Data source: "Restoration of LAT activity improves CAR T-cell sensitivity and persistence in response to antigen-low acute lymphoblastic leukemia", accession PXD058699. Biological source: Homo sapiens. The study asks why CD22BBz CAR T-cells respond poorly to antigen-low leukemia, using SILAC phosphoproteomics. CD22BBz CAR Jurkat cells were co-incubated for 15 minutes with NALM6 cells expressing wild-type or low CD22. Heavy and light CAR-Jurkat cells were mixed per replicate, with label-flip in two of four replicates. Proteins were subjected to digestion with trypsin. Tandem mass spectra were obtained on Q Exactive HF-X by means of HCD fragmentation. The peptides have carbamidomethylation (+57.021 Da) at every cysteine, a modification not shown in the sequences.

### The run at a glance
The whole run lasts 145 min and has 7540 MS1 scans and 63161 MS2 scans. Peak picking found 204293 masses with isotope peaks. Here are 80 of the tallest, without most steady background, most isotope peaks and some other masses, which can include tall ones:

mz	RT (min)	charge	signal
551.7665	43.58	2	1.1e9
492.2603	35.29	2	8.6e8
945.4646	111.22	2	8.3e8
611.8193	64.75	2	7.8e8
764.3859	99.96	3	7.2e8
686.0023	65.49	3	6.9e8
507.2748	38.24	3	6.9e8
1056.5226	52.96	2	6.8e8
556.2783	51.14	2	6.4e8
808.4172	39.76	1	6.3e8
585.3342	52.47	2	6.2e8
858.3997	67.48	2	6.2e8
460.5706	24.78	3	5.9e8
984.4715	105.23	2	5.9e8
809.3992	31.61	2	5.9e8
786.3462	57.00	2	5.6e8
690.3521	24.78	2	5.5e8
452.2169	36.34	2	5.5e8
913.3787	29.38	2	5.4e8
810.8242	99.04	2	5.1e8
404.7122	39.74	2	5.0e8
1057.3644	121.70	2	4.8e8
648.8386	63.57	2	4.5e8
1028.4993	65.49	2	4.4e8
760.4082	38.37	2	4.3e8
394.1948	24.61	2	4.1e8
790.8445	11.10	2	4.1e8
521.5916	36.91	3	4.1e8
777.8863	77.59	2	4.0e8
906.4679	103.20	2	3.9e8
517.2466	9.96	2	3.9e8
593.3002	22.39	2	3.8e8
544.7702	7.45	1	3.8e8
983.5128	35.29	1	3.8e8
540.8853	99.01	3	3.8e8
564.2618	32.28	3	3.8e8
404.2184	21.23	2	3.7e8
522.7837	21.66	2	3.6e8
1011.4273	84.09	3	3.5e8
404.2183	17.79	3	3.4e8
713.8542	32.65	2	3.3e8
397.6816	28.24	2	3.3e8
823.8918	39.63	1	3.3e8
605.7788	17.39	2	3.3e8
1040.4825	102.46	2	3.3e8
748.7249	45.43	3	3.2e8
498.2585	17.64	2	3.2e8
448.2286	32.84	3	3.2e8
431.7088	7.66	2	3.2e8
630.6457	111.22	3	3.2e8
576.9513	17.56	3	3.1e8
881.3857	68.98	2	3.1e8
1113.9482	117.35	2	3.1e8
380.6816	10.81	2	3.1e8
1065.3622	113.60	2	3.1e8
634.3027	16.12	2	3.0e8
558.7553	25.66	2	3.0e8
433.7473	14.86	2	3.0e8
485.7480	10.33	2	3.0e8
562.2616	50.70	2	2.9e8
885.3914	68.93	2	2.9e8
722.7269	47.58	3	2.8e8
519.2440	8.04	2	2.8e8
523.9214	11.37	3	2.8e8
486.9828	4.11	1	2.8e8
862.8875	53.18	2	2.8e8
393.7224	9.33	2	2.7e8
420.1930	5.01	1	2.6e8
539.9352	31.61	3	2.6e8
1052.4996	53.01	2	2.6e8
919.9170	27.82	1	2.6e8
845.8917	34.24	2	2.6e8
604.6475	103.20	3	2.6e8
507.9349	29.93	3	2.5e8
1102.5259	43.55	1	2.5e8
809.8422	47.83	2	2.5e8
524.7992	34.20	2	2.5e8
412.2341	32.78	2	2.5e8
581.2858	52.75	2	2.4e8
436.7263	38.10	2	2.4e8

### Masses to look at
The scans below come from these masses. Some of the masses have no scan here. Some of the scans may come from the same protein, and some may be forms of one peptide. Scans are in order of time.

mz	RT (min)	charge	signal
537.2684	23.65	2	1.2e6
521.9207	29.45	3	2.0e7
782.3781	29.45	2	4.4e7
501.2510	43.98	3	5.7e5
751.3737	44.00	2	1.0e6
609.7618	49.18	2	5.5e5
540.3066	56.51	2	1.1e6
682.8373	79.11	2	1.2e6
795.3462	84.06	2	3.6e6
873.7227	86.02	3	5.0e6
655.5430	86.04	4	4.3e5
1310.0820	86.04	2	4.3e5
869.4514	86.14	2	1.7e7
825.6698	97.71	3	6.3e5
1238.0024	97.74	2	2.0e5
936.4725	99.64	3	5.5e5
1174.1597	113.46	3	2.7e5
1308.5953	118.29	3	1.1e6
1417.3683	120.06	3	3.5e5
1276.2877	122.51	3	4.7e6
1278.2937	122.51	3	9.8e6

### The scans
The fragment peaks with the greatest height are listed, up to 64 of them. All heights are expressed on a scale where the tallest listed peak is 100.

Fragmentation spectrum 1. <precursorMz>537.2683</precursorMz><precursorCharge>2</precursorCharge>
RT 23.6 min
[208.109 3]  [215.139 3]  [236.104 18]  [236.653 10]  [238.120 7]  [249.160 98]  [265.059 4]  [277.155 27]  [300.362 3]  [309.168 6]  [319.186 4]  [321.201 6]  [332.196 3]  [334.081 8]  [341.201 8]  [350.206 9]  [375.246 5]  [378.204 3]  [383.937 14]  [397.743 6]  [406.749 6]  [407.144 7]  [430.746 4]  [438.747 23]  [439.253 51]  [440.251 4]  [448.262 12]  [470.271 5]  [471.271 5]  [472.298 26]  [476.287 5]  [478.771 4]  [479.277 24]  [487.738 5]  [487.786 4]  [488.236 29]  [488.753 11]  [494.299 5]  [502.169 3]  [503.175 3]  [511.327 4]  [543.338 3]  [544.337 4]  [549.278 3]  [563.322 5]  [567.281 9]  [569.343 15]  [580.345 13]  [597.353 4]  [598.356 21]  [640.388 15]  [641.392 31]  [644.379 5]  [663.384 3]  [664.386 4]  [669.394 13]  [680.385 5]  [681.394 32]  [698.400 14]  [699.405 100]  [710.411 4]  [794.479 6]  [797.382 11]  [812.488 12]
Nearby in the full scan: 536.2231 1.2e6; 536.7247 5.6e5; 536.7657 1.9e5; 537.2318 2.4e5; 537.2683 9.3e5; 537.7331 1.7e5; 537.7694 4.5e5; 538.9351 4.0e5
Matches:
  YLTSS(+79.97)R(+6.02)EK(+4.03) (40%)
  YLTS(+79.97)SR(+6.02)EK(+4.03) (5%)
Localization is not certain.
Assigned peaks (top candidate):
  249.160 a2
  277.155 b2
  350.206 a3
  378.204 b3
  406.749 y7-H3PO4(2+)
  511.327 y4-H3PO4
  598.356 y5-H3PO4
  699.405 y6-H3PO4
  797.382 y6
  812.488 y7-H3PO4

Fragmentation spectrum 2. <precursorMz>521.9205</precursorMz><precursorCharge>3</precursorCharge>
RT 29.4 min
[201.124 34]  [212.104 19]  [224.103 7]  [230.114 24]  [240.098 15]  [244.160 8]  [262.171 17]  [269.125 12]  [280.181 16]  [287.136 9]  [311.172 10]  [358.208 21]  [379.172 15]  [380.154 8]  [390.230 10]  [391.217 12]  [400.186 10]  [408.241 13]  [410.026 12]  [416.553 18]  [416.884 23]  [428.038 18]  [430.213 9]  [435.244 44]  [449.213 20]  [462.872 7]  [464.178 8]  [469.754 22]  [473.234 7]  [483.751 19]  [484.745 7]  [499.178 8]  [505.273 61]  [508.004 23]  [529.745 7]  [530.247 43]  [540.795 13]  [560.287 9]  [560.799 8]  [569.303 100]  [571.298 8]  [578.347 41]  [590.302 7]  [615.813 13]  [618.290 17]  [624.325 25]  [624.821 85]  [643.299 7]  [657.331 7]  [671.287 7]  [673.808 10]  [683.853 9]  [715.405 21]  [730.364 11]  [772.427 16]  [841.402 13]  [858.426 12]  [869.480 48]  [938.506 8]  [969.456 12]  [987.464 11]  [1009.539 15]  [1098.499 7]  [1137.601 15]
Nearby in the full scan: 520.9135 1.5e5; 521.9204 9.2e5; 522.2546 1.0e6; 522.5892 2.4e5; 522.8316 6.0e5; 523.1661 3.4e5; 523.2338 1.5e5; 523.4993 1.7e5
Matches:
  VTQGAAS(+79.97)PGHGIQEK(+4.03) (99%)
Assigned peaks:
  201.124 b2
  212.104 internal TQ-H2O
  230.114 internal TQ
  262.171 y2-H2O
  269.125 internal TQG-H2O
  280.181 y2
  287.136 internal TQG
  311.172 b3-H2O
  358.208 y6(2+)
  390.230 y3-H2O
  391.217 y3-NH3
  408.241 y3
  435.244 y8(2+)
  469.754 y9-H3PO4(2+)
  473.234 b11-H3PO4(2+)
  505.273 y10-H3PO4(2+)
  540.795 y11-H3PO4(2+)
  569.303 y12-H3PO4(2+)
  578.347 y5
  618.290 y12(2+)
  673.808 y13-NH3(2+)
  683.853 y14-H3PO4(2+)
  715.405 y6
  772.427 y7
  869.480 y8
  938.506 y9-H3PO4
  1009.539 y10-H3PO4
  1137.601 y12-H3PO4

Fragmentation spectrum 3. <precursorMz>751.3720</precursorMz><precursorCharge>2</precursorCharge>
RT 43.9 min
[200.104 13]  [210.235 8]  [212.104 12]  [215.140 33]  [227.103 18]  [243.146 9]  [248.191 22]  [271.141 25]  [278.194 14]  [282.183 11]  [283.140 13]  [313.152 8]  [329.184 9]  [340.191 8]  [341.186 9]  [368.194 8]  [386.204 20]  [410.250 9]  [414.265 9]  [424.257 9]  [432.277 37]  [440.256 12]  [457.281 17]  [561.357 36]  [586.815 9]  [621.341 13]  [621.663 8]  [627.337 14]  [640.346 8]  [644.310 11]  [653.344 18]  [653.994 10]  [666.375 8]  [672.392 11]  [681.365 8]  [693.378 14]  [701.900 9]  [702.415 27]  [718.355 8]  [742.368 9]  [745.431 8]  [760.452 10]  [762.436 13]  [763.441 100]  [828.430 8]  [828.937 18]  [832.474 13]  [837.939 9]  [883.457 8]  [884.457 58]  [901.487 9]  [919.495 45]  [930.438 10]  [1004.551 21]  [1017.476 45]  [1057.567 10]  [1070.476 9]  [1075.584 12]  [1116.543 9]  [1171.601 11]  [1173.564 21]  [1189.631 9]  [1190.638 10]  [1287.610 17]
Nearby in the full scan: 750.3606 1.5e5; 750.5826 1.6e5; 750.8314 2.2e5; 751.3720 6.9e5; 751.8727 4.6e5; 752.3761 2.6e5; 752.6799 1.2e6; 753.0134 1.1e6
Matches:
  TLNGVSS(+79.97)PPHPSPK(+4.03) (99%)
Assigned peaks:
  215.140 b2
  248.191 y2
  271.141 internal NGV
  329.184 b3
  368.194 b4-H2O
  386.204 b4
  414.265 y4-H2O
  432.277 y4
  644.310 y12(2+)
  742.368 precursor-H2O(2+)
  745.431 y7-H2O
  763.441 y7
  919.495 y9-H3PO4
  930.438 y8
  1017.476 y9
  1070.476 b10
  1075.584 y11-H3PO4
  1116.543 y10
  1173.564 y11
  1189.631 y12-H3PO4
  1190.638 y12-H3PO4 isotope
  1287.610 y12

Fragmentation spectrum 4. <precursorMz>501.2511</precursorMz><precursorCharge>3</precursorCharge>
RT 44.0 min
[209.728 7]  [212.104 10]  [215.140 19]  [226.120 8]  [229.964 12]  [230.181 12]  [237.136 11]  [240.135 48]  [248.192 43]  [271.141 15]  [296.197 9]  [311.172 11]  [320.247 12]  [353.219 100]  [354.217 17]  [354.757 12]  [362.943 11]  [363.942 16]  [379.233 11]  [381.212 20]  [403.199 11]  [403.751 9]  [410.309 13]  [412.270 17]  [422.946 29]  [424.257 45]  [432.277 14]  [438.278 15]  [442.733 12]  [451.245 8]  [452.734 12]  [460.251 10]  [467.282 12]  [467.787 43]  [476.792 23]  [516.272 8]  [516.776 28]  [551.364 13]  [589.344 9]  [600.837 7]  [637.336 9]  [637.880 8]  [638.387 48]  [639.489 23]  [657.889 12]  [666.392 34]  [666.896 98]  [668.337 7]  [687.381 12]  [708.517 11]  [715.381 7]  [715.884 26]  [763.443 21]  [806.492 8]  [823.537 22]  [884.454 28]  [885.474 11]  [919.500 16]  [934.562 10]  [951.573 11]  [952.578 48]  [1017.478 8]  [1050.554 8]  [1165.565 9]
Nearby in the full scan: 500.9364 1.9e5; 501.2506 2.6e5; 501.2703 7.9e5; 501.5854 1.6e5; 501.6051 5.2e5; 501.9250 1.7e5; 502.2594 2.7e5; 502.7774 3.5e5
Same neutral mass as scan 3, at another charge and at about the same time. Shared peaks include that scan's b2, y2, y4, y7 and y9.
Matches:
  TLNGVSS(+79.97)PPHPSPK(+4.03) (65%)
  TLNGVS(+79.97)SPPHPSPK(+4.03) (25%)
Localization is not certain.
Assigned peaks (top candidate):
  215.140 b2
  230.181 y2-H2O
  248.192 y2
  311.172 b3-H2O
  432.277 y4
  460.251 y9-H3PO4(2+)
  666.392 y6
  763.443 y7
  919.500 y9-H3PO4
  1017.478 y9

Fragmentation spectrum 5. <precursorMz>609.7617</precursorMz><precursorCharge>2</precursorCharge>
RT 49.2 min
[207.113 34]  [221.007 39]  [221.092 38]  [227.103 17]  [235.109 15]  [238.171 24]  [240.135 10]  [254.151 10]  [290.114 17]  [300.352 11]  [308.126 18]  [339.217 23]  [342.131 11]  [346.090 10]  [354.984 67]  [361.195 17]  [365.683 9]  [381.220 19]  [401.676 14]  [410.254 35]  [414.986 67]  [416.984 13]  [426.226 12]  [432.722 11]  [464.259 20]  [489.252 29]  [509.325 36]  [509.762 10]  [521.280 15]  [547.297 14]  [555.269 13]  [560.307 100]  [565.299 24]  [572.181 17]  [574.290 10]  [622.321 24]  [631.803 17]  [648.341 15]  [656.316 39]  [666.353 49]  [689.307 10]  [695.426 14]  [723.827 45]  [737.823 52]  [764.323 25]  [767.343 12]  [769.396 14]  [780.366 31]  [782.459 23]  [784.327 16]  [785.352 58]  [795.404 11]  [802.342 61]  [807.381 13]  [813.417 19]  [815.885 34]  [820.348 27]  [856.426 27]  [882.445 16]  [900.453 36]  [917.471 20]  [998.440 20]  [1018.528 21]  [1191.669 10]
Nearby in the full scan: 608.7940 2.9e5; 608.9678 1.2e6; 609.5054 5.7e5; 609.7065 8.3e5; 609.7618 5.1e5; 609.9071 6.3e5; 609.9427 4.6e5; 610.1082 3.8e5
Matches:
  GYSFTTT(+79.97)AER(+6.02) (50%)
  GYSFTT(+79.97)TAER(+6.02) (10%)
Localization is not certain.
Assigned peaks (top candidate):
  221.092 b2
  290.114 b3-H2O
  308.126 b3
  381.220 y3
  464.259 y4-H3PO4
  565.299 y5-H3PO4
  666.353 y6-H3PO4
  764.323 y6
  813.417 y7-H3PO4
  900.453 y8-H3PO4
  998.440 y8

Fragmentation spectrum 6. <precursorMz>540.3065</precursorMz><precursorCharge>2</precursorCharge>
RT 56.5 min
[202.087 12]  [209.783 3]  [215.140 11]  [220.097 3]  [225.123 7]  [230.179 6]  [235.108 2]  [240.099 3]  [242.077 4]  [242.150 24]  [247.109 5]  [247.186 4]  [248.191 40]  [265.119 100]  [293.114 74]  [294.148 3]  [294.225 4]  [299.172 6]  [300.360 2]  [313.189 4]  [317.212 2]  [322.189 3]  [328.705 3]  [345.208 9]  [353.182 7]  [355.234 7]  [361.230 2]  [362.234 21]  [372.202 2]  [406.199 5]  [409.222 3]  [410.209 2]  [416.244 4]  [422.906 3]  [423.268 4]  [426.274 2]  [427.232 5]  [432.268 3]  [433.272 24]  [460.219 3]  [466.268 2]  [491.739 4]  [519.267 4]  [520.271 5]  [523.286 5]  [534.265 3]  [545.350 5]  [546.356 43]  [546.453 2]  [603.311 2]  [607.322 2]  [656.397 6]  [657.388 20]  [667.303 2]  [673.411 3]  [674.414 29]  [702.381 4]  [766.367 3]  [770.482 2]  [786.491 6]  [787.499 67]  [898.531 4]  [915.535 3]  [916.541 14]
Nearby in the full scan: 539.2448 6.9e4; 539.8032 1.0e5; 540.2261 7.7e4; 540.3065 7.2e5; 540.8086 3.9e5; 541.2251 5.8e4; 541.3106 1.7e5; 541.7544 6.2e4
Matches:
  YELQLANPK(+4.03) (99%)
Assigned peaks:
  230.179 y2-H2O
  242.150 internal LQ
  248.191 y2
  265.119 a2
  293.114 b2
  299.172 internal LAN
  313.189 internal QLA
  345.208 y3-NH3
  355.234 internal LQL
  362.234 y3
  406.199 b3
  416.244 y4-NH3
  426.274 internal LQLA
  427.232 internal QLAN
  433.272 y4
  546.356 y5
  657.388 y6-NH3
  674.414 y6
  787.499 y7
  898.531 y8-H2O
  916.541 y8

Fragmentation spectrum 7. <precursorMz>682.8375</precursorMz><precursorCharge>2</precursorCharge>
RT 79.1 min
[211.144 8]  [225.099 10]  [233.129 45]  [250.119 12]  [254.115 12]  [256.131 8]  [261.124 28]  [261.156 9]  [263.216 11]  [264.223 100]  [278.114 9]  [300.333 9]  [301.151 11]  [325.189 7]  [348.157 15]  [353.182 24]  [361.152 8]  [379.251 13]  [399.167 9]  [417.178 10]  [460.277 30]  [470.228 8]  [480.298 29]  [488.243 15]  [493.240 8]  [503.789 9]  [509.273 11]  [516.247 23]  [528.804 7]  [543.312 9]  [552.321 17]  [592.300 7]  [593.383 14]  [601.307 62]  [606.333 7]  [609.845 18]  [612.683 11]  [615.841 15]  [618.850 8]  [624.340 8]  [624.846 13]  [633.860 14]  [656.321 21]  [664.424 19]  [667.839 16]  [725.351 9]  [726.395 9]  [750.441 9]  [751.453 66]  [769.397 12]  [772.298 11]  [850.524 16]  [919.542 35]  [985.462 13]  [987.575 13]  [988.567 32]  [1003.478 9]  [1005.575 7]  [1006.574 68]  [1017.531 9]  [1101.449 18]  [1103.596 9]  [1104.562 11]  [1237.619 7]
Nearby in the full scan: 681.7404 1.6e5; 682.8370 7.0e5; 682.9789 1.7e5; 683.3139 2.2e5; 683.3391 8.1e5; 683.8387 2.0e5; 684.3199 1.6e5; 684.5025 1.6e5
Matches:
  YPSS(+79.97)VSAITDIK(+4.03) (99%)
Assigned peaks:
  233.129 a2
  261.124 b2
  264.223 y2
  348.157 b3
  379.251 y3
  417.178 b4-H3PO4
  460.277 y9-H3PO4(2+)
  480.298 y4
  503.789 y10-H3PO4(2+)
  516.247 b5-H3PO4
  552.321 y11-H3PO4(2+)
  592.300 y11-H2O(2+)
  593.383 y5
  601.307 y11(2+)
  633.860 precursor-H3PO4(2+)
  664.424 y6
  751.453 y7
  772.298 b7
  850.524 y8
  919.542 y9-H3PO4
  1003.478 b10-H3PO4
  1006.574 y10-H3PO4
  1017.531 y9
  1101.449 b10
  1104.562 y10

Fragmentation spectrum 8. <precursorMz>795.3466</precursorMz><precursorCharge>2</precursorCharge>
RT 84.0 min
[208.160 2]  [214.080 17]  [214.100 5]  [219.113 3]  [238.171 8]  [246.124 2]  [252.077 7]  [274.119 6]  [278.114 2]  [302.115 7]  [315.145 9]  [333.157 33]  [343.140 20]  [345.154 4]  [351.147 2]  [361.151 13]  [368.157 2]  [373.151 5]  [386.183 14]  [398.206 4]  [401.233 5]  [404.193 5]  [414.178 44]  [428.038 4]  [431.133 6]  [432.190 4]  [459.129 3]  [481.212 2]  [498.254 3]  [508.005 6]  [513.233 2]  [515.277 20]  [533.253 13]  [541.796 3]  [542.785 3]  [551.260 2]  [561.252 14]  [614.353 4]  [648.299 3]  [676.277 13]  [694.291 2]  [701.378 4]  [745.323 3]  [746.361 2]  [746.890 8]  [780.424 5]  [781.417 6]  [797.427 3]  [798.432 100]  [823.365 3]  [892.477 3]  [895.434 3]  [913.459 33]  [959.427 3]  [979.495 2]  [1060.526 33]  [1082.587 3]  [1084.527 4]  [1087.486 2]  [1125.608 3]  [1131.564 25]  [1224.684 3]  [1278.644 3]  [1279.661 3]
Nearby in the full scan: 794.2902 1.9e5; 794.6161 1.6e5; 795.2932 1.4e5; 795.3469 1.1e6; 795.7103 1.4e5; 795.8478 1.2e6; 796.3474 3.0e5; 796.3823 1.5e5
Matches:
  SS(+79.97)GFAFDPSVNYSK(+4.03) (55%)
  S(+79.97)SGFAFDPSVNYSK(+4.03) (40%)
Localization is not certain.
Assigned peaks (top candidate):
  214.080 b3-H3PO4
  219.113 internal FA
  238.171 y2
  278.114 internal NY
  361.151 b4-H3PO4
  398.206 internal PSVN
  401.233 y3
  431.133 a4
  432.190 b5-H3PO4
  459.129 b4
  481.212 internal FAFD
  498.254 y4-NH3
  515.277 y4
  648.299 internal PSVNYS
  694.291 b7-H3PO4
  701.378 y6
  746.361 precursor-H3PO4(2+)
  780.424 y7-H2O
  798.432 y7
  913.459 y8
  1060.526 y9
  1131.564 y10
  1278.644 y11

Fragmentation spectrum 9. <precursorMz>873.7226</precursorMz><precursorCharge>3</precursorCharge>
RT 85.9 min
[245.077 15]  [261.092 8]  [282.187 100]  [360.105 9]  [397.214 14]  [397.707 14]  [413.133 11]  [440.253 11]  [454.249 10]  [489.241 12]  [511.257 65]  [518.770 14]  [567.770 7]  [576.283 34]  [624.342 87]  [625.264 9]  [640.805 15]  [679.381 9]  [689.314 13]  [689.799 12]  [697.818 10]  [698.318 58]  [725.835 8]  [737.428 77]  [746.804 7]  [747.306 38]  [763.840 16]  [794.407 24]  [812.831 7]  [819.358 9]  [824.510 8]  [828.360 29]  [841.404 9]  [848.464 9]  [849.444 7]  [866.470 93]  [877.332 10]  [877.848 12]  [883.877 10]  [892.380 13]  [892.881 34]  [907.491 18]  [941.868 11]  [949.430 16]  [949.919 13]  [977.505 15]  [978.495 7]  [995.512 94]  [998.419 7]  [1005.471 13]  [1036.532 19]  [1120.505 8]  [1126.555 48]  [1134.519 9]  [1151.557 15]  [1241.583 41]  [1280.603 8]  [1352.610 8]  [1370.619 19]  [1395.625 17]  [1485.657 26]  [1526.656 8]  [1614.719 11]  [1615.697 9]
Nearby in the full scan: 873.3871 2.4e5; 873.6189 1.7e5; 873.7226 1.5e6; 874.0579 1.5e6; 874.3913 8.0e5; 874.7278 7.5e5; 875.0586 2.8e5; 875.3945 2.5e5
Matches:
  K(+4.03)R(+6.02)EEGS(+79.97)DIEDEDMEELLNDTR(+6.02) (99%)
Assigned peaks:
  245.077 internal ED
  261.092 internal ME
  282.187 y2
  360.105 internal DED
  397.214 y3
  397.707 b7-H3PO4(2+)
  454.249 b8-H3PO4(2+)
  511.257 y4
  518.770 b9-H3PO4(2+)
  576.283 b10-H3PO4(2+)
  624.342 y5
  625.264 b10(2+)
  640.805 b11-H3PO4(2+)
  679.381 b6-H3PO4
  689.799 b11(2+)
  698.318 b12-H3PO4(2+)
  737.428 y6
  747.306 b12(2+)
  763.840 b13-H3PO4(2+)
  794.407 b7-H3PO4
  812.831 b13(2+)
  828.360 b14-H3PO4(2+)
  848.464 y7-H2O
  849.444 y7-NH3
  866.470 y7
  877.332 b14(2+)
  892.380 b7
  892.881 b15-H3PO4(2+)
  907.491 b8-H3PO4
  941.868 b15(2+)
  949.430 b16-H3PO4(2+)
  977.505 y8-H2O
  978.495 y8-NH3
  995.512 y8
  998.419 b16(2+)
  1005.471 b8
  1036.532 b9-H3PO4
  1120.505 b19-H3PO4(2+)
  1126.555 y9
  1134.519 b9
  1151.557 b10-H3PO4
  1241.583 y10
  1280.603 b11-H3PO4
  1352.610 y11-H2O
  1370.619 y11
  1395.625 b12-H3PO4
  1485.657 y12
  1526.656 b13-H3PO4
  1614.719 y13

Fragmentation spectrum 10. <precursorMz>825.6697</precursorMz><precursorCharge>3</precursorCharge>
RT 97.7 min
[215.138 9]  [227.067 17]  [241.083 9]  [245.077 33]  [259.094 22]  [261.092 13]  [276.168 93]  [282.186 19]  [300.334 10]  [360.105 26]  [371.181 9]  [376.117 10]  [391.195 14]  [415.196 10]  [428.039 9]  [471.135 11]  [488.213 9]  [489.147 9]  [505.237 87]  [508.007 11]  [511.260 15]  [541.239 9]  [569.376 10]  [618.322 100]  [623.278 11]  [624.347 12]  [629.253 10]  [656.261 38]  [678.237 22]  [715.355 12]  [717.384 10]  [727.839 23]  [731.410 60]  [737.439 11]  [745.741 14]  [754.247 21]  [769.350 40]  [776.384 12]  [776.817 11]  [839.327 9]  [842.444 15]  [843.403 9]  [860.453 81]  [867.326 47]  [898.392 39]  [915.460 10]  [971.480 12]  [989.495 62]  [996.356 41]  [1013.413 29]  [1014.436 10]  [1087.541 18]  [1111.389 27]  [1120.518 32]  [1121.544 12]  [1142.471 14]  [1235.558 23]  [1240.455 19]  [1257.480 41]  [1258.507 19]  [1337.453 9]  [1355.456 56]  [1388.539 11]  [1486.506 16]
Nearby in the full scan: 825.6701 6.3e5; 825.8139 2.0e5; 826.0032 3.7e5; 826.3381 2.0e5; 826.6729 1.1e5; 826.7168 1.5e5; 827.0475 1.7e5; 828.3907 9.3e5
Matches:
  REEGS(+79.97)DIEDEDMEELLNDTR (99%)
Assigned peaks:
  227.067 internal ED-H2O
  241.083 internal EE-H2O
  245.077 internal ED
  259.094 internal EE
  261.092 internal ME
  276.168 y2
  360.105 internal DED
  376.117 internal EDM
  391.195 y3
  415.196 b3
  488.213 y4-NH3
  489.147 internal EDED
  505.237 y4
  541.239 b5-H3PO4
  618.322 y5
  629.253 b11-H3PO4(2+)
  656.261 b6-H3PO4
  678.237 b11(2+)
  731.410 y6
  754.247 b6
  769.350 b7-H3PO4
  839.327 a7
  842.444 y7-H2O
  860.453 y7
  867.326 b7
  898.392 b8-H3PO4
  971.480 y8-H2O
  989.495 y8
  996.356 b8
  1013.413 b9-H3PO4
  1111.389 b9
  1120.518 y9
  1142.471 b10-H3PO4
  1235.558 y10
  1240.455 b10
  1257.480 b11-H3PO4
  1337.453 b11-H2O
  1355.456 b11
  1388.539 b12-H3PO4
  1486.506 b12

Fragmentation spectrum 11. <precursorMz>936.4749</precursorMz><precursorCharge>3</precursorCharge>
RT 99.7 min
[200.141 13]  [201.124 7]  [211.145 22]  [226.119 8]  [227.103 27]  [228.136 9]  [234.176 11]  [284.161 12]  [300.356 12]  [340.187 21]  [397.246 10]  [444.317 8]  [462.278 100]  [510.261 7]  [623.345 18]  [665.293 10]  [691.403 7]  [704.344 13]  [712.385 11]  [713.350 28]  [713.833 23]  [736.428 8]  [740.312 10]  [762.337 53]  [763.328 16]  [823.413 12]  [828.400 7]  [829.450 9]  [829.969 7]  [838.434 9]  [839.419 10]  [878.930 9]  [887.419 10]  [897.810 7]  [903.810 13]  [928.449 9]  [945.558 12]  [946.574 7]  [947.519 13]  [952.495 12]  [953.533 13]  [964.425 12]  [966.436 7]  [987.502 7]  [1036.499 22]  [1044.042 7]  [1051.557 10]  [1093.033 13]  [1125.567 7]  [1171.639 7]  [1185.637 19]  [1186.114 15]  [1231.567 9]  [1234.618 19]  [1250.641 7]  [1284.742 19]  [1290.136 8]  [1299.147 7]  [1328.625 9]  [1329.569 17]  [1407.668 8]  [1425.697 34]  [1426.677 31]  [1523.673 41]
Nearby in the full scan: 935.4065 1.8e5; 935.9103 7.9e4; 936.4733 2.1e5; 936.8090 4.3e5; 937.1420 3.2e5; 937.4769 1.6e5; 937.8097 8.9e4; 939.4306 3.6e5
Matches:
  LPEPSVLSEVTK(+4.03)PPPCLENSS(+79.97)PPSR(+6.02) (65%)
  LPEPSVLSEVTK(+4.03)PPPCLENS(+79.97)SPPSR(+6.02) (20%)
Localization is not certain.
Assigned peaks (top candidate):
  201.124 internal LS
  211.145 b2
  227.103 internal PE
  234.176 internal TK(+4.03)
  284.161 internal PSV
  340.187 b3
  397.246 internal PSVL
  462.278 y4
  510.261 internal PEPSV
  623.345 b6
  665.293 y11(2+)
  691.403 b13(2+)
  713.350 y13-H3PO4(2+)
  736.428 b7
  762.337 y13(2+)
  823.413 y22(3+)
  828.400 y14(2+)
  878.930 y15(2+)
  903.810 precursor-H3PO4(3+)
  928.449 y16(2+)
  952.495 b9
  987.502 y18-H3PO4(2+)
  1036.499 y18(2+)
  1044.042 y19-H3PO4(2+)
  1051.557 b10
  1093.033 y19(2+)
  1185.637 y22-H3PO4(2+)
  1231.567 y11-H3PO4
  1234.618 y22(2+)
  1284.742 b12
  1290.136 y23-H2O(2+)
  1299.147 y23(2+)
  1328.625 y12-H3PO4
  1329.569 y11
  1425.697 y13-H3PO4
  1523.673 y13

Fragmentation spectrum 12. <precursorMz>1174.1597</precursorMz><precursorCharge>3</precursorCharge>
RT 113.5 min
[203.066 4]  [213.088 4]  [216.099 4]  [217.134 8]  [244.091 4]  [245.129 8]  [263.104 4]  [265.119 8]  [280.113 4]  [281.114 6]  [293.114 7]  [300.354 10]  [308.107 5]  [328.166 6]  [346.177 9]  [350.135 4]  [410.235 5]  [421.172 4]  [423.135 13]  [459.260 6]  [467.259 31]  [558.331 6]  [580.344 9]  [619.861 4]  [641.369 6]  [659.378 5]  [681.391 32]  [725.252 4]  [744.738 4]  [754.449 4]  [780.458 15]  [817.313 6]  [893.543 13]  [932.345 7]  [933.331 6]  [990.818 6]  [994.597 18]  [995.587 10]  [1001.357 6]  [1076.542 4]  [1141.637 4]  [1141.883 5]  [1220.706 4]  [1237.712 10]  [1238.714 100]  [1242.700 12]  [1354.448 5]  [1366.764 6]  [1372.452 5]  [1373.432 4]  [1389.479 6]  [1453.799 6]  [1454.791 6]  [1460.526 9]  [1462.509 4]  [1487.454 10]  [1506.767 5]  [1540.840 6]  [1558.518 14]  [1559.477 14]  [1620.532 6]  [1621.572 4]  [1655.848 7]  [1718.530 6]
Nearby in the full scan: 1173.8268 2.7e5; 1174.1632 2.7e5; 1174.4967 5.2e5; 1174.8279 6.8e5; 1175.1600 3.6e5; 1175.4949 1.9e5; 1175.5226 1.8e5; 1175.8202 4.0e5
Matches:
  YEQDSGHDS(+79.97)GSEDACFDSSQPFTLVTIGMQK(+4.03) (60%)
  YEQDSGHDSGS(+79.97)EDACFDSSQPFTLVTIGMQK(+4.03) (35%)
Localization is not certain.
Assigned peaks (top candidate):
  203.066 internal DS
  216.099 internal SQ
  217.134 internal PF-CO
  244.091 internal QD
  245.129 internal PF
  263.104 internal FD
  265.119 a2
  280.113 internal CF-CO
  293.114 b2
  308.107 internal CF
  328.166 internal PFT-H2O
  346.177 internal PFT
  350.135 internal FDS
  410.235 y3
  421.172 b3
  423.135 internal CFD
  459.260 internal PFTL
  467.259 y4
  558.331 internal PFTLV
  580.344 y5
  619.861 y11(2+)
  659.378 internal PFTLVT
  681.391 y6
  780.458 y7
  817.313 b7
  893.543 y8
  932.345 b8
  990.818 b17(2+)
  994.597 y9
  1001.357 b9-H3PO4
  1141.883 b20(2+)
  1220.706 y11-H2O
  1238.714 y11
  1366.764 y12
  1372.452 b12
  1389.479 b13-H3PO4
  1453.799 y13
  1454.791 y13 isotope
  1460.526 b14-H3PO4
  1487.454 b13
  1540.840 y14
  1558.518 b14
  1620.532 b15-H3PO4
  1655.848 y15
  1718.530 b15

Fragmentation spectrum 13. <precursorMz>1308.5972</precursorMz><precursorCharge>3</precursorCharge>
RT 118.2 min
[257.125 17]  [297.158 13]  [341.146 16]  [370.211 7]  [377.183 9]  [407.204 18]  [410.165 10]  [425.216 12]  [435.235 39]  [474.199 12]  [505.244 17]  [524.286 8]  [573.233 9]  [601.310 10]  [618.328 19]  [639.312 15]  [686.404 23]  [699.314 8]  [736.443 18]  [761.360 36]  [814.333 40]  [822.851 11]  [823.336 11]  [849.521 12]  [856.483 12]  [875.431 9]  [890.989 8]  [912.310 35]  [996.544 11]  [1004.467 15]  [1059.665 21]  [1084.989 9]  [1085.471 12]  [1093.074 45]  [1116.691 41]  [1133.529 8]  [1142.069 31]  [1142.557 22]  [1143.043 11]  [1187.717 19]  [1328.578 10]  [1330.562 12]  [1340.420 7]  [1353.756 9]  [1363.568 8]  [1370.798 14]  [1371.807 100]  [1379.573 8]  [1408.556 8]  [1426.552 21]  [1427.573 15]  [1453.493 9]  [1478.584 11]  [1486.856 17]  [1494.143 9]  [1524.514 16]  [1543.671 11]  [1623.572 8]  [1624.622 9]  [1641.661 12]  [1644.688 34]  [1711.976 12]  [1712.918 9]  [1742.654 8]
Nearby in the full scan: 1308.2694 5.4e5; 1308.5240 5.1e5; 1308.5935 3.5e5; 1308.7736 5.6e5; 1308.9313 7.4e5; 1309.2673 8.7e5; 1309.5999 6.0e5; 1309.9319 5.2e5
Matches:
  TFQQIQEEEDDDYPGSYS(+79.97)PQDPSAGPLLTEELIK(+4.03) (95%)
Assigned peaks:
  257.125 internal QQ
  341.146 internal PQD
  370.211 internal QQI
  377.183 b3
  505.244 b4
  601.310 b5-NH3
  618.328 b5
  686.404 y13(2+)
  736.443 y6
  849.521 y7
  856.483 y16(2+)
  875.431 b7
  890.989 y17-H3PO4(2+)
  1004.467 b8
  1059.665 y9
  1093.074 y21-H3PO4(2+)
  1116.691 y10
  1133.529 b9
  1142.069 y21(2+)
  1187.717 y11
  1363.568 b11
  1371.807 y13
  1478.584 b12
  1486.856 y14
  1624.622 b13-NH3
  1641.661 b13
  1711.976 y16

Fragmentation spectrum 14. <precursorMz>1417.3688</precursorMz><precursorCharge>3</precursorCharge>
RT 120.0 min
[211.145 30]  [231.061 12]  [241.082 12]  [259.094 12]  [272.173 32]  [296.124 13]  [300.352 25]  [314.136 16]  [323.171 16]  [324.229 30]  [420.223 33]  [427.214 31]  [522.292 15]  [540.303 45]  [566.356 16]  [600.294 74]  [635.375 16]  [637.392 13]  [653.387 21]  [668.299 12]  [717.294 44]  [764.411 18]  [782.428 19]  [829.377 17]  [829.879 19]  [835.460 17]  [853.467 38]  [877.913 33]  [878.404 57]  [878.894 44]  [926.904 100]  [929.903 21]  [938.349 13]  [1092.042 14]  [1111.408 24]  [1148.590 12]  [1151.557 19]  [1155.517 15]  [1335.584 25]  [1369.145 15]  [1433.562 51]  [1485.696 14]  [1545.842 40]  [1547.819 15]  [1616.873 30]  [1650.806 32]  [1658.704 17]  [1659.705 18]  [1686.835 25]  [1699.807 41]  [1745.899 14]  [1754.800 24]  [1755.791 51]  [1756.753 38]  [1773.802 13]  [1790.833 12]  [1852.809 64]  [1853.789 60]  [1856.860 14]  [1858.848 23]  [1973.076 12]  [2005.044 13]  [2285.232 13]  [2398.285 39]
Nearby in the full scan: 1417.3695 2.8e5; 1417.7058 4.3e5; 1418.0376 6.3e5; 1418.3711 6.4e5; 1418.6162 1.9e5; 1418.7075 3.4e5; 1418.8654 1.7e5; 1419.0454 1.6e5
Matches:
  DTPILLEAPTGLAEGSSLHTPLALPPPQPPQPSCS(+79.97)PCAPR (75%)
  DTPILLEAPTGLAEGSSLHTPLALPPPQPPQPS(+79.97)CSPCAPR (15%)
Localization is not certain.
Assigned peaks (top candidate):
  211.145 internal PI
  272.173 y2
  296.124 b3-H2O
  314.136 b3
  323.171 internal PPQ
  324.229 internal PIL
  420.223 internal PPPQ
  427.214 b4
  522.292 b5-H2O
  540.303 b5
  566.356 internal PILLE
  600.294 y5
  635.375 b6-H2O
  637.392 internal PILLEA
  653.387 b6
  668.299 y12-H3PO4(2+)
  717.294 y12(2+)
  764.411 b7-H2O
  782.428 b7
  829.377 y15-H3PO4(2+)
  829.879 y15-H3PO4(2+) isotope
  835.460 b8-H2O
  853.467 b8
  877.913 y16-H3PO4(2+)
  926.904 y16(2+)
  1111.408 y9
  1335.584 y12-H3PO4
  1433.562 y12
  1547.819 b16-H2O
  1650.806 y31(2+)
  1658.704 y14
  1659.705 y14 isotope
  1754.800 y16-H3PO4
  1790.833 y34-NH3(2+)
  1852.809 y16
  2285.232 b23
  2398.285 b24

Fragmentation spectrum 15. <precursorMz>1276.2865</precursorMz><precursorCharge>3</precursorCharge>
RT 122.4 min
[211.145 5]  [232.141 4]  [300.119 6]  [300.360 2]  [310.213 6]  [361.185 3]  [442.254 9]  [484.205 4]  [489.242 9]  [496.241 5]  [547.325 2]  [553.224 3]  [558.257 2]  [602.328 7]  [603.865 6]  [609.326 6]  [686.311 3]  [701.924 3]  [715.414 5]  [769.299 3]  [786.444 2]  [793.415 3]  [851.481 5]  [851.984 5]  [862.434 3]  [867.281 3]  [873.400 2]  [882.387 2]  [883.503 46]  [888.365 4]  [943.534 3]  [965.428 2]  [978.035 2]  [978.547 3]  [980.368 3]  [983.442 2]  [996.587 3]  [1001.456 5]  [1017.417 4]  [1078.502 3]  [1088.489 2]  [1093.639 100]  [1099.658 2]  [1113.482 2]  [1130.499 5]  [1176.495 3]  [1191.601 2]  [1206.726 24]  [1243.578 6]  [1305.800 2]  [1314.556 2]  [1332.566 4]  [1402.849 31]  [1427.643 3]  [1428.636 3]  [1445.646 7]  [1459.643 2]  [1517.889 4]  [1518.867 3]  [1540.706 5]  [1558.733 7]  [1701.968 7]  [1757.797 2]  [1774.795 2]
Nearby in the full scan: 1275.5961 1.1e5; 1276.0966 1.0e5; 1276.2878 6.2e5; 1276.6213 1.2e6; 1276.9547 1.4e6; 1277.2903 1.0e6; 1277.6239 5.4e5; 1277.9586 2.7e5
Matches:
  VSEPGTSSQQSDEILSES(+79.97)PSPSDPVLPLPALIQEGR (85%)
  VSEPGTSSQQSDEILSESPS(+79.97)PSDPVLPLPALIQEGR (15%)
Localization is not certain.
Assigned peaks (top candidate):
  211.145 internal LP
  232.141 y2
  300.119 internal PSD
  310.213 internal PVL
  361.185 y3
  442.254 y8(2+)
  484.205 internal PSPSD
  489.242 y4
  496.241 internal PSDPV
  547.325 y10(2+)
  558.257 internal PGTSSQ
  602.328 y5
  603.865 y11(2+)
  609.326 internal PSDPVL
  701.924 y13(2+)
  715.414 y6
  786.444 y7
  851.481 y16(2+)
  851.984 y16(2+) isotope
  873.400 b9
  883.503 y8
  943.534 y18(2+)
  978.035 y19-H3PO4(2+)
  983.442 b10-H2O
  996.587 y9
  1001.456 b10
  1088.489 b11
  1093.639 y10
  1191.601 y22(2+)
  1206.726 y11
  1305.800 y12
  1314.556 b13-H2O
  1332.566 b13
  1402.849 y13
  1427.643 b14-H2O
  1428.636 b14-NH3
  1445.646 b14
  1517.889 y14
  1540.706 b15-H2O
  1558.733 b15
  1701.968 y16
  1757.797 b17-NH3
  1774.795 b17

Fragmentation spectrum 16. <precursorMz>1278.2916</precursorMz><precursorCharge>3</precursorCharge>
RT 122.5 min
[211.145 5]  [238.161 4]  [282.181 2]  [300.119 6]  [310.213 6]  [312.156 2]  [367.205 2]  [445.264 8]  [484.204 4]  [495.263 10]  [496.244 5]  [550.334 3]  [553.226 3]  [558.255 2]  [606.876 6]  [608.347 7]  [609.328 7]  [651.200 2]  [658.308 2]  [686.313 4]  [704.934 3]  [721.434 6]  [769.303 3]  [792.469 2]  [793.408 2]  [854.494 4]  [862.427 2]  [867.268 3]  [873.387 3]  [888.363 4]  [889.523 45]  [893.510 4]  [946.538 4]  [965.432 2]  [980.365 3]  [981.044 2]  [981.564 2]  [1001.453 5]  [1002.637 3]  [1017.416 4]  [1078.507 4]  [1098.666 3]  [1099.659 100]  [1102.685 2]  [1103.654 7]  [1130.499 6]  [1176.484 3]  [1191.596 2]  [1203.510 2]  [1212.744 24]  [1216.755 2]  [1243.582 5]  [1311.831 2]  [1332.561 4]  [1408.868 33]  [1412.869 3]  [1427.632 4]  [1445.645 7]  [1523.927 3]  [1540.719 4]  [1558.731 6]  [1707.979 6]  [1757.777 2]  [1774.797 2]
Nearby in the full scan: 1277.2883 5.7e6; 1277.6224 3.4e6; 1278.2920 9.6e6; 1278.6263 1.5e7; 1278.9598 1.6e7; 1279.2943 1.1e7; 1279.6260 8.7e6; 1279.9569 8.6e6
Relative to scan 15, the neutral mass is about 6.02 Da heavier. Shared peaks include scan 15's b10, b13, b14, b15 and b17. Shifted by that mass: that scan's y2 to 238.161, y3 to 367.205, y4 to 495.263, y5 to 608.347, y6 to 721.434.
Matches:
  VSEPGTSSQQSDEILSES(+79.97)PSPSDPVLPLPALIQEGR(+6.02) (90%)
  VSEPGTSSQQSDEILSESPS(+79.97)PSDPVLPLPALIQEGR(+6.02) (5%)
Localization is not certain.
Assigned peaks (top candidate):
  211.145 internal LP
  238.161 y2
  282.181 internal LPA
  300.119 internal PSD
  310.213 internal PVL
  312.156 internal DPV
  367.205 y3
  445.264 y8(2+)
  484.204 internal PSPSD
  495.263 y4
  496.244 internal PSDPV
  550.334 y10(2+)
  558.255 internal PGTSSQ
  606.876 y11(2+)
  608.347 y5
  609.328 internal PSDPVL
  658.308 b7
  704.934 y13(2+)
  721.434 y6
  792.469 y7
  854.494 y16(2+)
  889.523 y8
  946.538 y18(2+)
  981.044 y19-H3PO4(2+)
  1001.453 b10
  1099.659 y10
  1203.510 b12
  1212.744 y11
  1332.561 b13
  1408.868 y13
  1427.632 b14-H2O
  1445.645 b14
  1540.719 b15-H2O
  1558.731 b15
  1707.979 y16
  1757.777 b17-NH3
  1774.797 b17

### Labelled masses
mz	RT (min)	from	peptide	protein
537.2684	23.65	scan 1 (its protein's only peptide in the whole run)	YLTSS(+79.97)R(+6.02)EK(+4.03) (only a guess)	USP37, if the peptide is right (rests on one peptide)
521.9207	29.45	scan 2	VTQGAAS(+79.97)PGHGIQEK(+4.03)	SP110
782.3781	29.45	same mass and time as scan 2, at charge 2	VTQGAAS(+79.97)PGHGIQEK(+4.03)	SP110
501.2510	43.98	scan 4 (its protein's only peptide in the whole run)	TLNGVSS(+79.97)PPHPSPK(+4.03) (site uncertain)	PPP1R12C (or a close relative) (rests on one peptide)
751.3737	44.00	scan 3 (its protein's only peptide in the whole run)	TLNGVSS(+79.97)PPHPSPK(+4.03)	PPP1R12C (or a close relative) (rests on one peptide)
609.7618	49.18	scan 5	GYSFTTT(+79.97)AER(+6.02) (only a guess)	ACTG1 (or a close relative), if the peptide is right
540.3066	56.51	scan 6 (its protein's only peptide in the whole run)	YELQLANPK(+4.03)	PRPF8 (rests on one peptide)
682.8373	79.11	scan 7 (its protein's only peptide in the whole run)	YPSS(+79.97)VSAITDIK(+4.03)	ARMC8 (rests on one peptide)
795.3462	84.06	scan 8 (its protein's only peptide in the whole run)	SS(+79.97)GFAFDPSVNYSK(+4.03) (site uncertain)	TRIM22 (rests on one peptide)
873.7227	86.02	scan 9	K(+4.03)R(+6.02)EEGS(+79.97)DIEDEDMEELLNDTR(+6.02)	DDX55
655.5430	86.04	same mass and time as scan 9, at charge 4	K(+4.03)R(+6.02)EEGS(+79.97)DIEDEDMEELLNDTR(+6.02)	DDX55
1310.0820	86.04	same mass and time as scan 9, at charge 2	K(+4.03)R(+6.02)EEGS(+79.97)DIEDEDMEELLNDTR(+6.02)	DDX55
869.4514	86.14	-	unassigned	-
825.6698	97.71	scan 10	REEGS(+79.97)DIEDEDMEELLNDTR	DDX55
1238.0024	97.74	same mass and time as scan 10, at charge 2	REEGS(+79.97)DIEDEDMEELLNDTR	DDX55
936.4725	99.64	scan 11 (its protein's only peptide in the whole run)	LPEPSVLSEVTK(+4.03)PPPCLENSS(+79.97)PPSR(+6.02) (site uncertain)	PPP1R12C (or a close relative) (rests on one peptide)
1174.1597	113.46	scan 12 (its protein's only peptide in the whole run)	YEQDSGHDS(+79.97)GSEDACFDSSQPFTLVTIGMQK(+4.03) (site uncertain)	TRIM36 (rests on one peptide)
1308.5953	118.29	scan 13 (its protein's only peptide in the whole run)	TFQQIQEEEDDDYPGSYS(+79.97)PQDPSAGPLLTEELIK(+4.03)	RPRD1B (rests on one peptide)
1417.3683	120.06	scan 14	DTPILLEAPTGLAEGSSLHTPLALPPPQPPQPSCS(+79.97)PCAPR (site uncertain)	SP110
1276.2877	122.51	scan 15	VSEPGTSSQQSDEILSES(+79.97)PSPSDPVLPLPALIQEGR (site uncertain)	SP110
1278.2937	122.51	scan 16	VSEPGTSSQQSDEILSES(+79.97)PSPSDPVLPLPALIQEGR(+6.02) (site uncertain)	SP110

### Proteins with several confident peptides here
- Scans 2, 14, 15 and 16: 3 peptides of Sp110 nuclear body protein (SP110, Q9HB58). These scans cover residues 116-191 and 374-388 of its 689 residues.
- Scans 3, 4 and 11: 2 peptides of Isoform 3 of Protein phosphatase 1 regulatory subunit 12C (PPP1R12C, Q9BZL4-3). These scans cover residues 393-406 and 478-502 of its 780 residues. Each could also come from a close relative.
- Scans 9 and 10: 2 peptides of ATP-dependent RNA helicase DDX55 (DDX55, Q8NHQ9). These scans cover residues 539-559 of its 600 residues.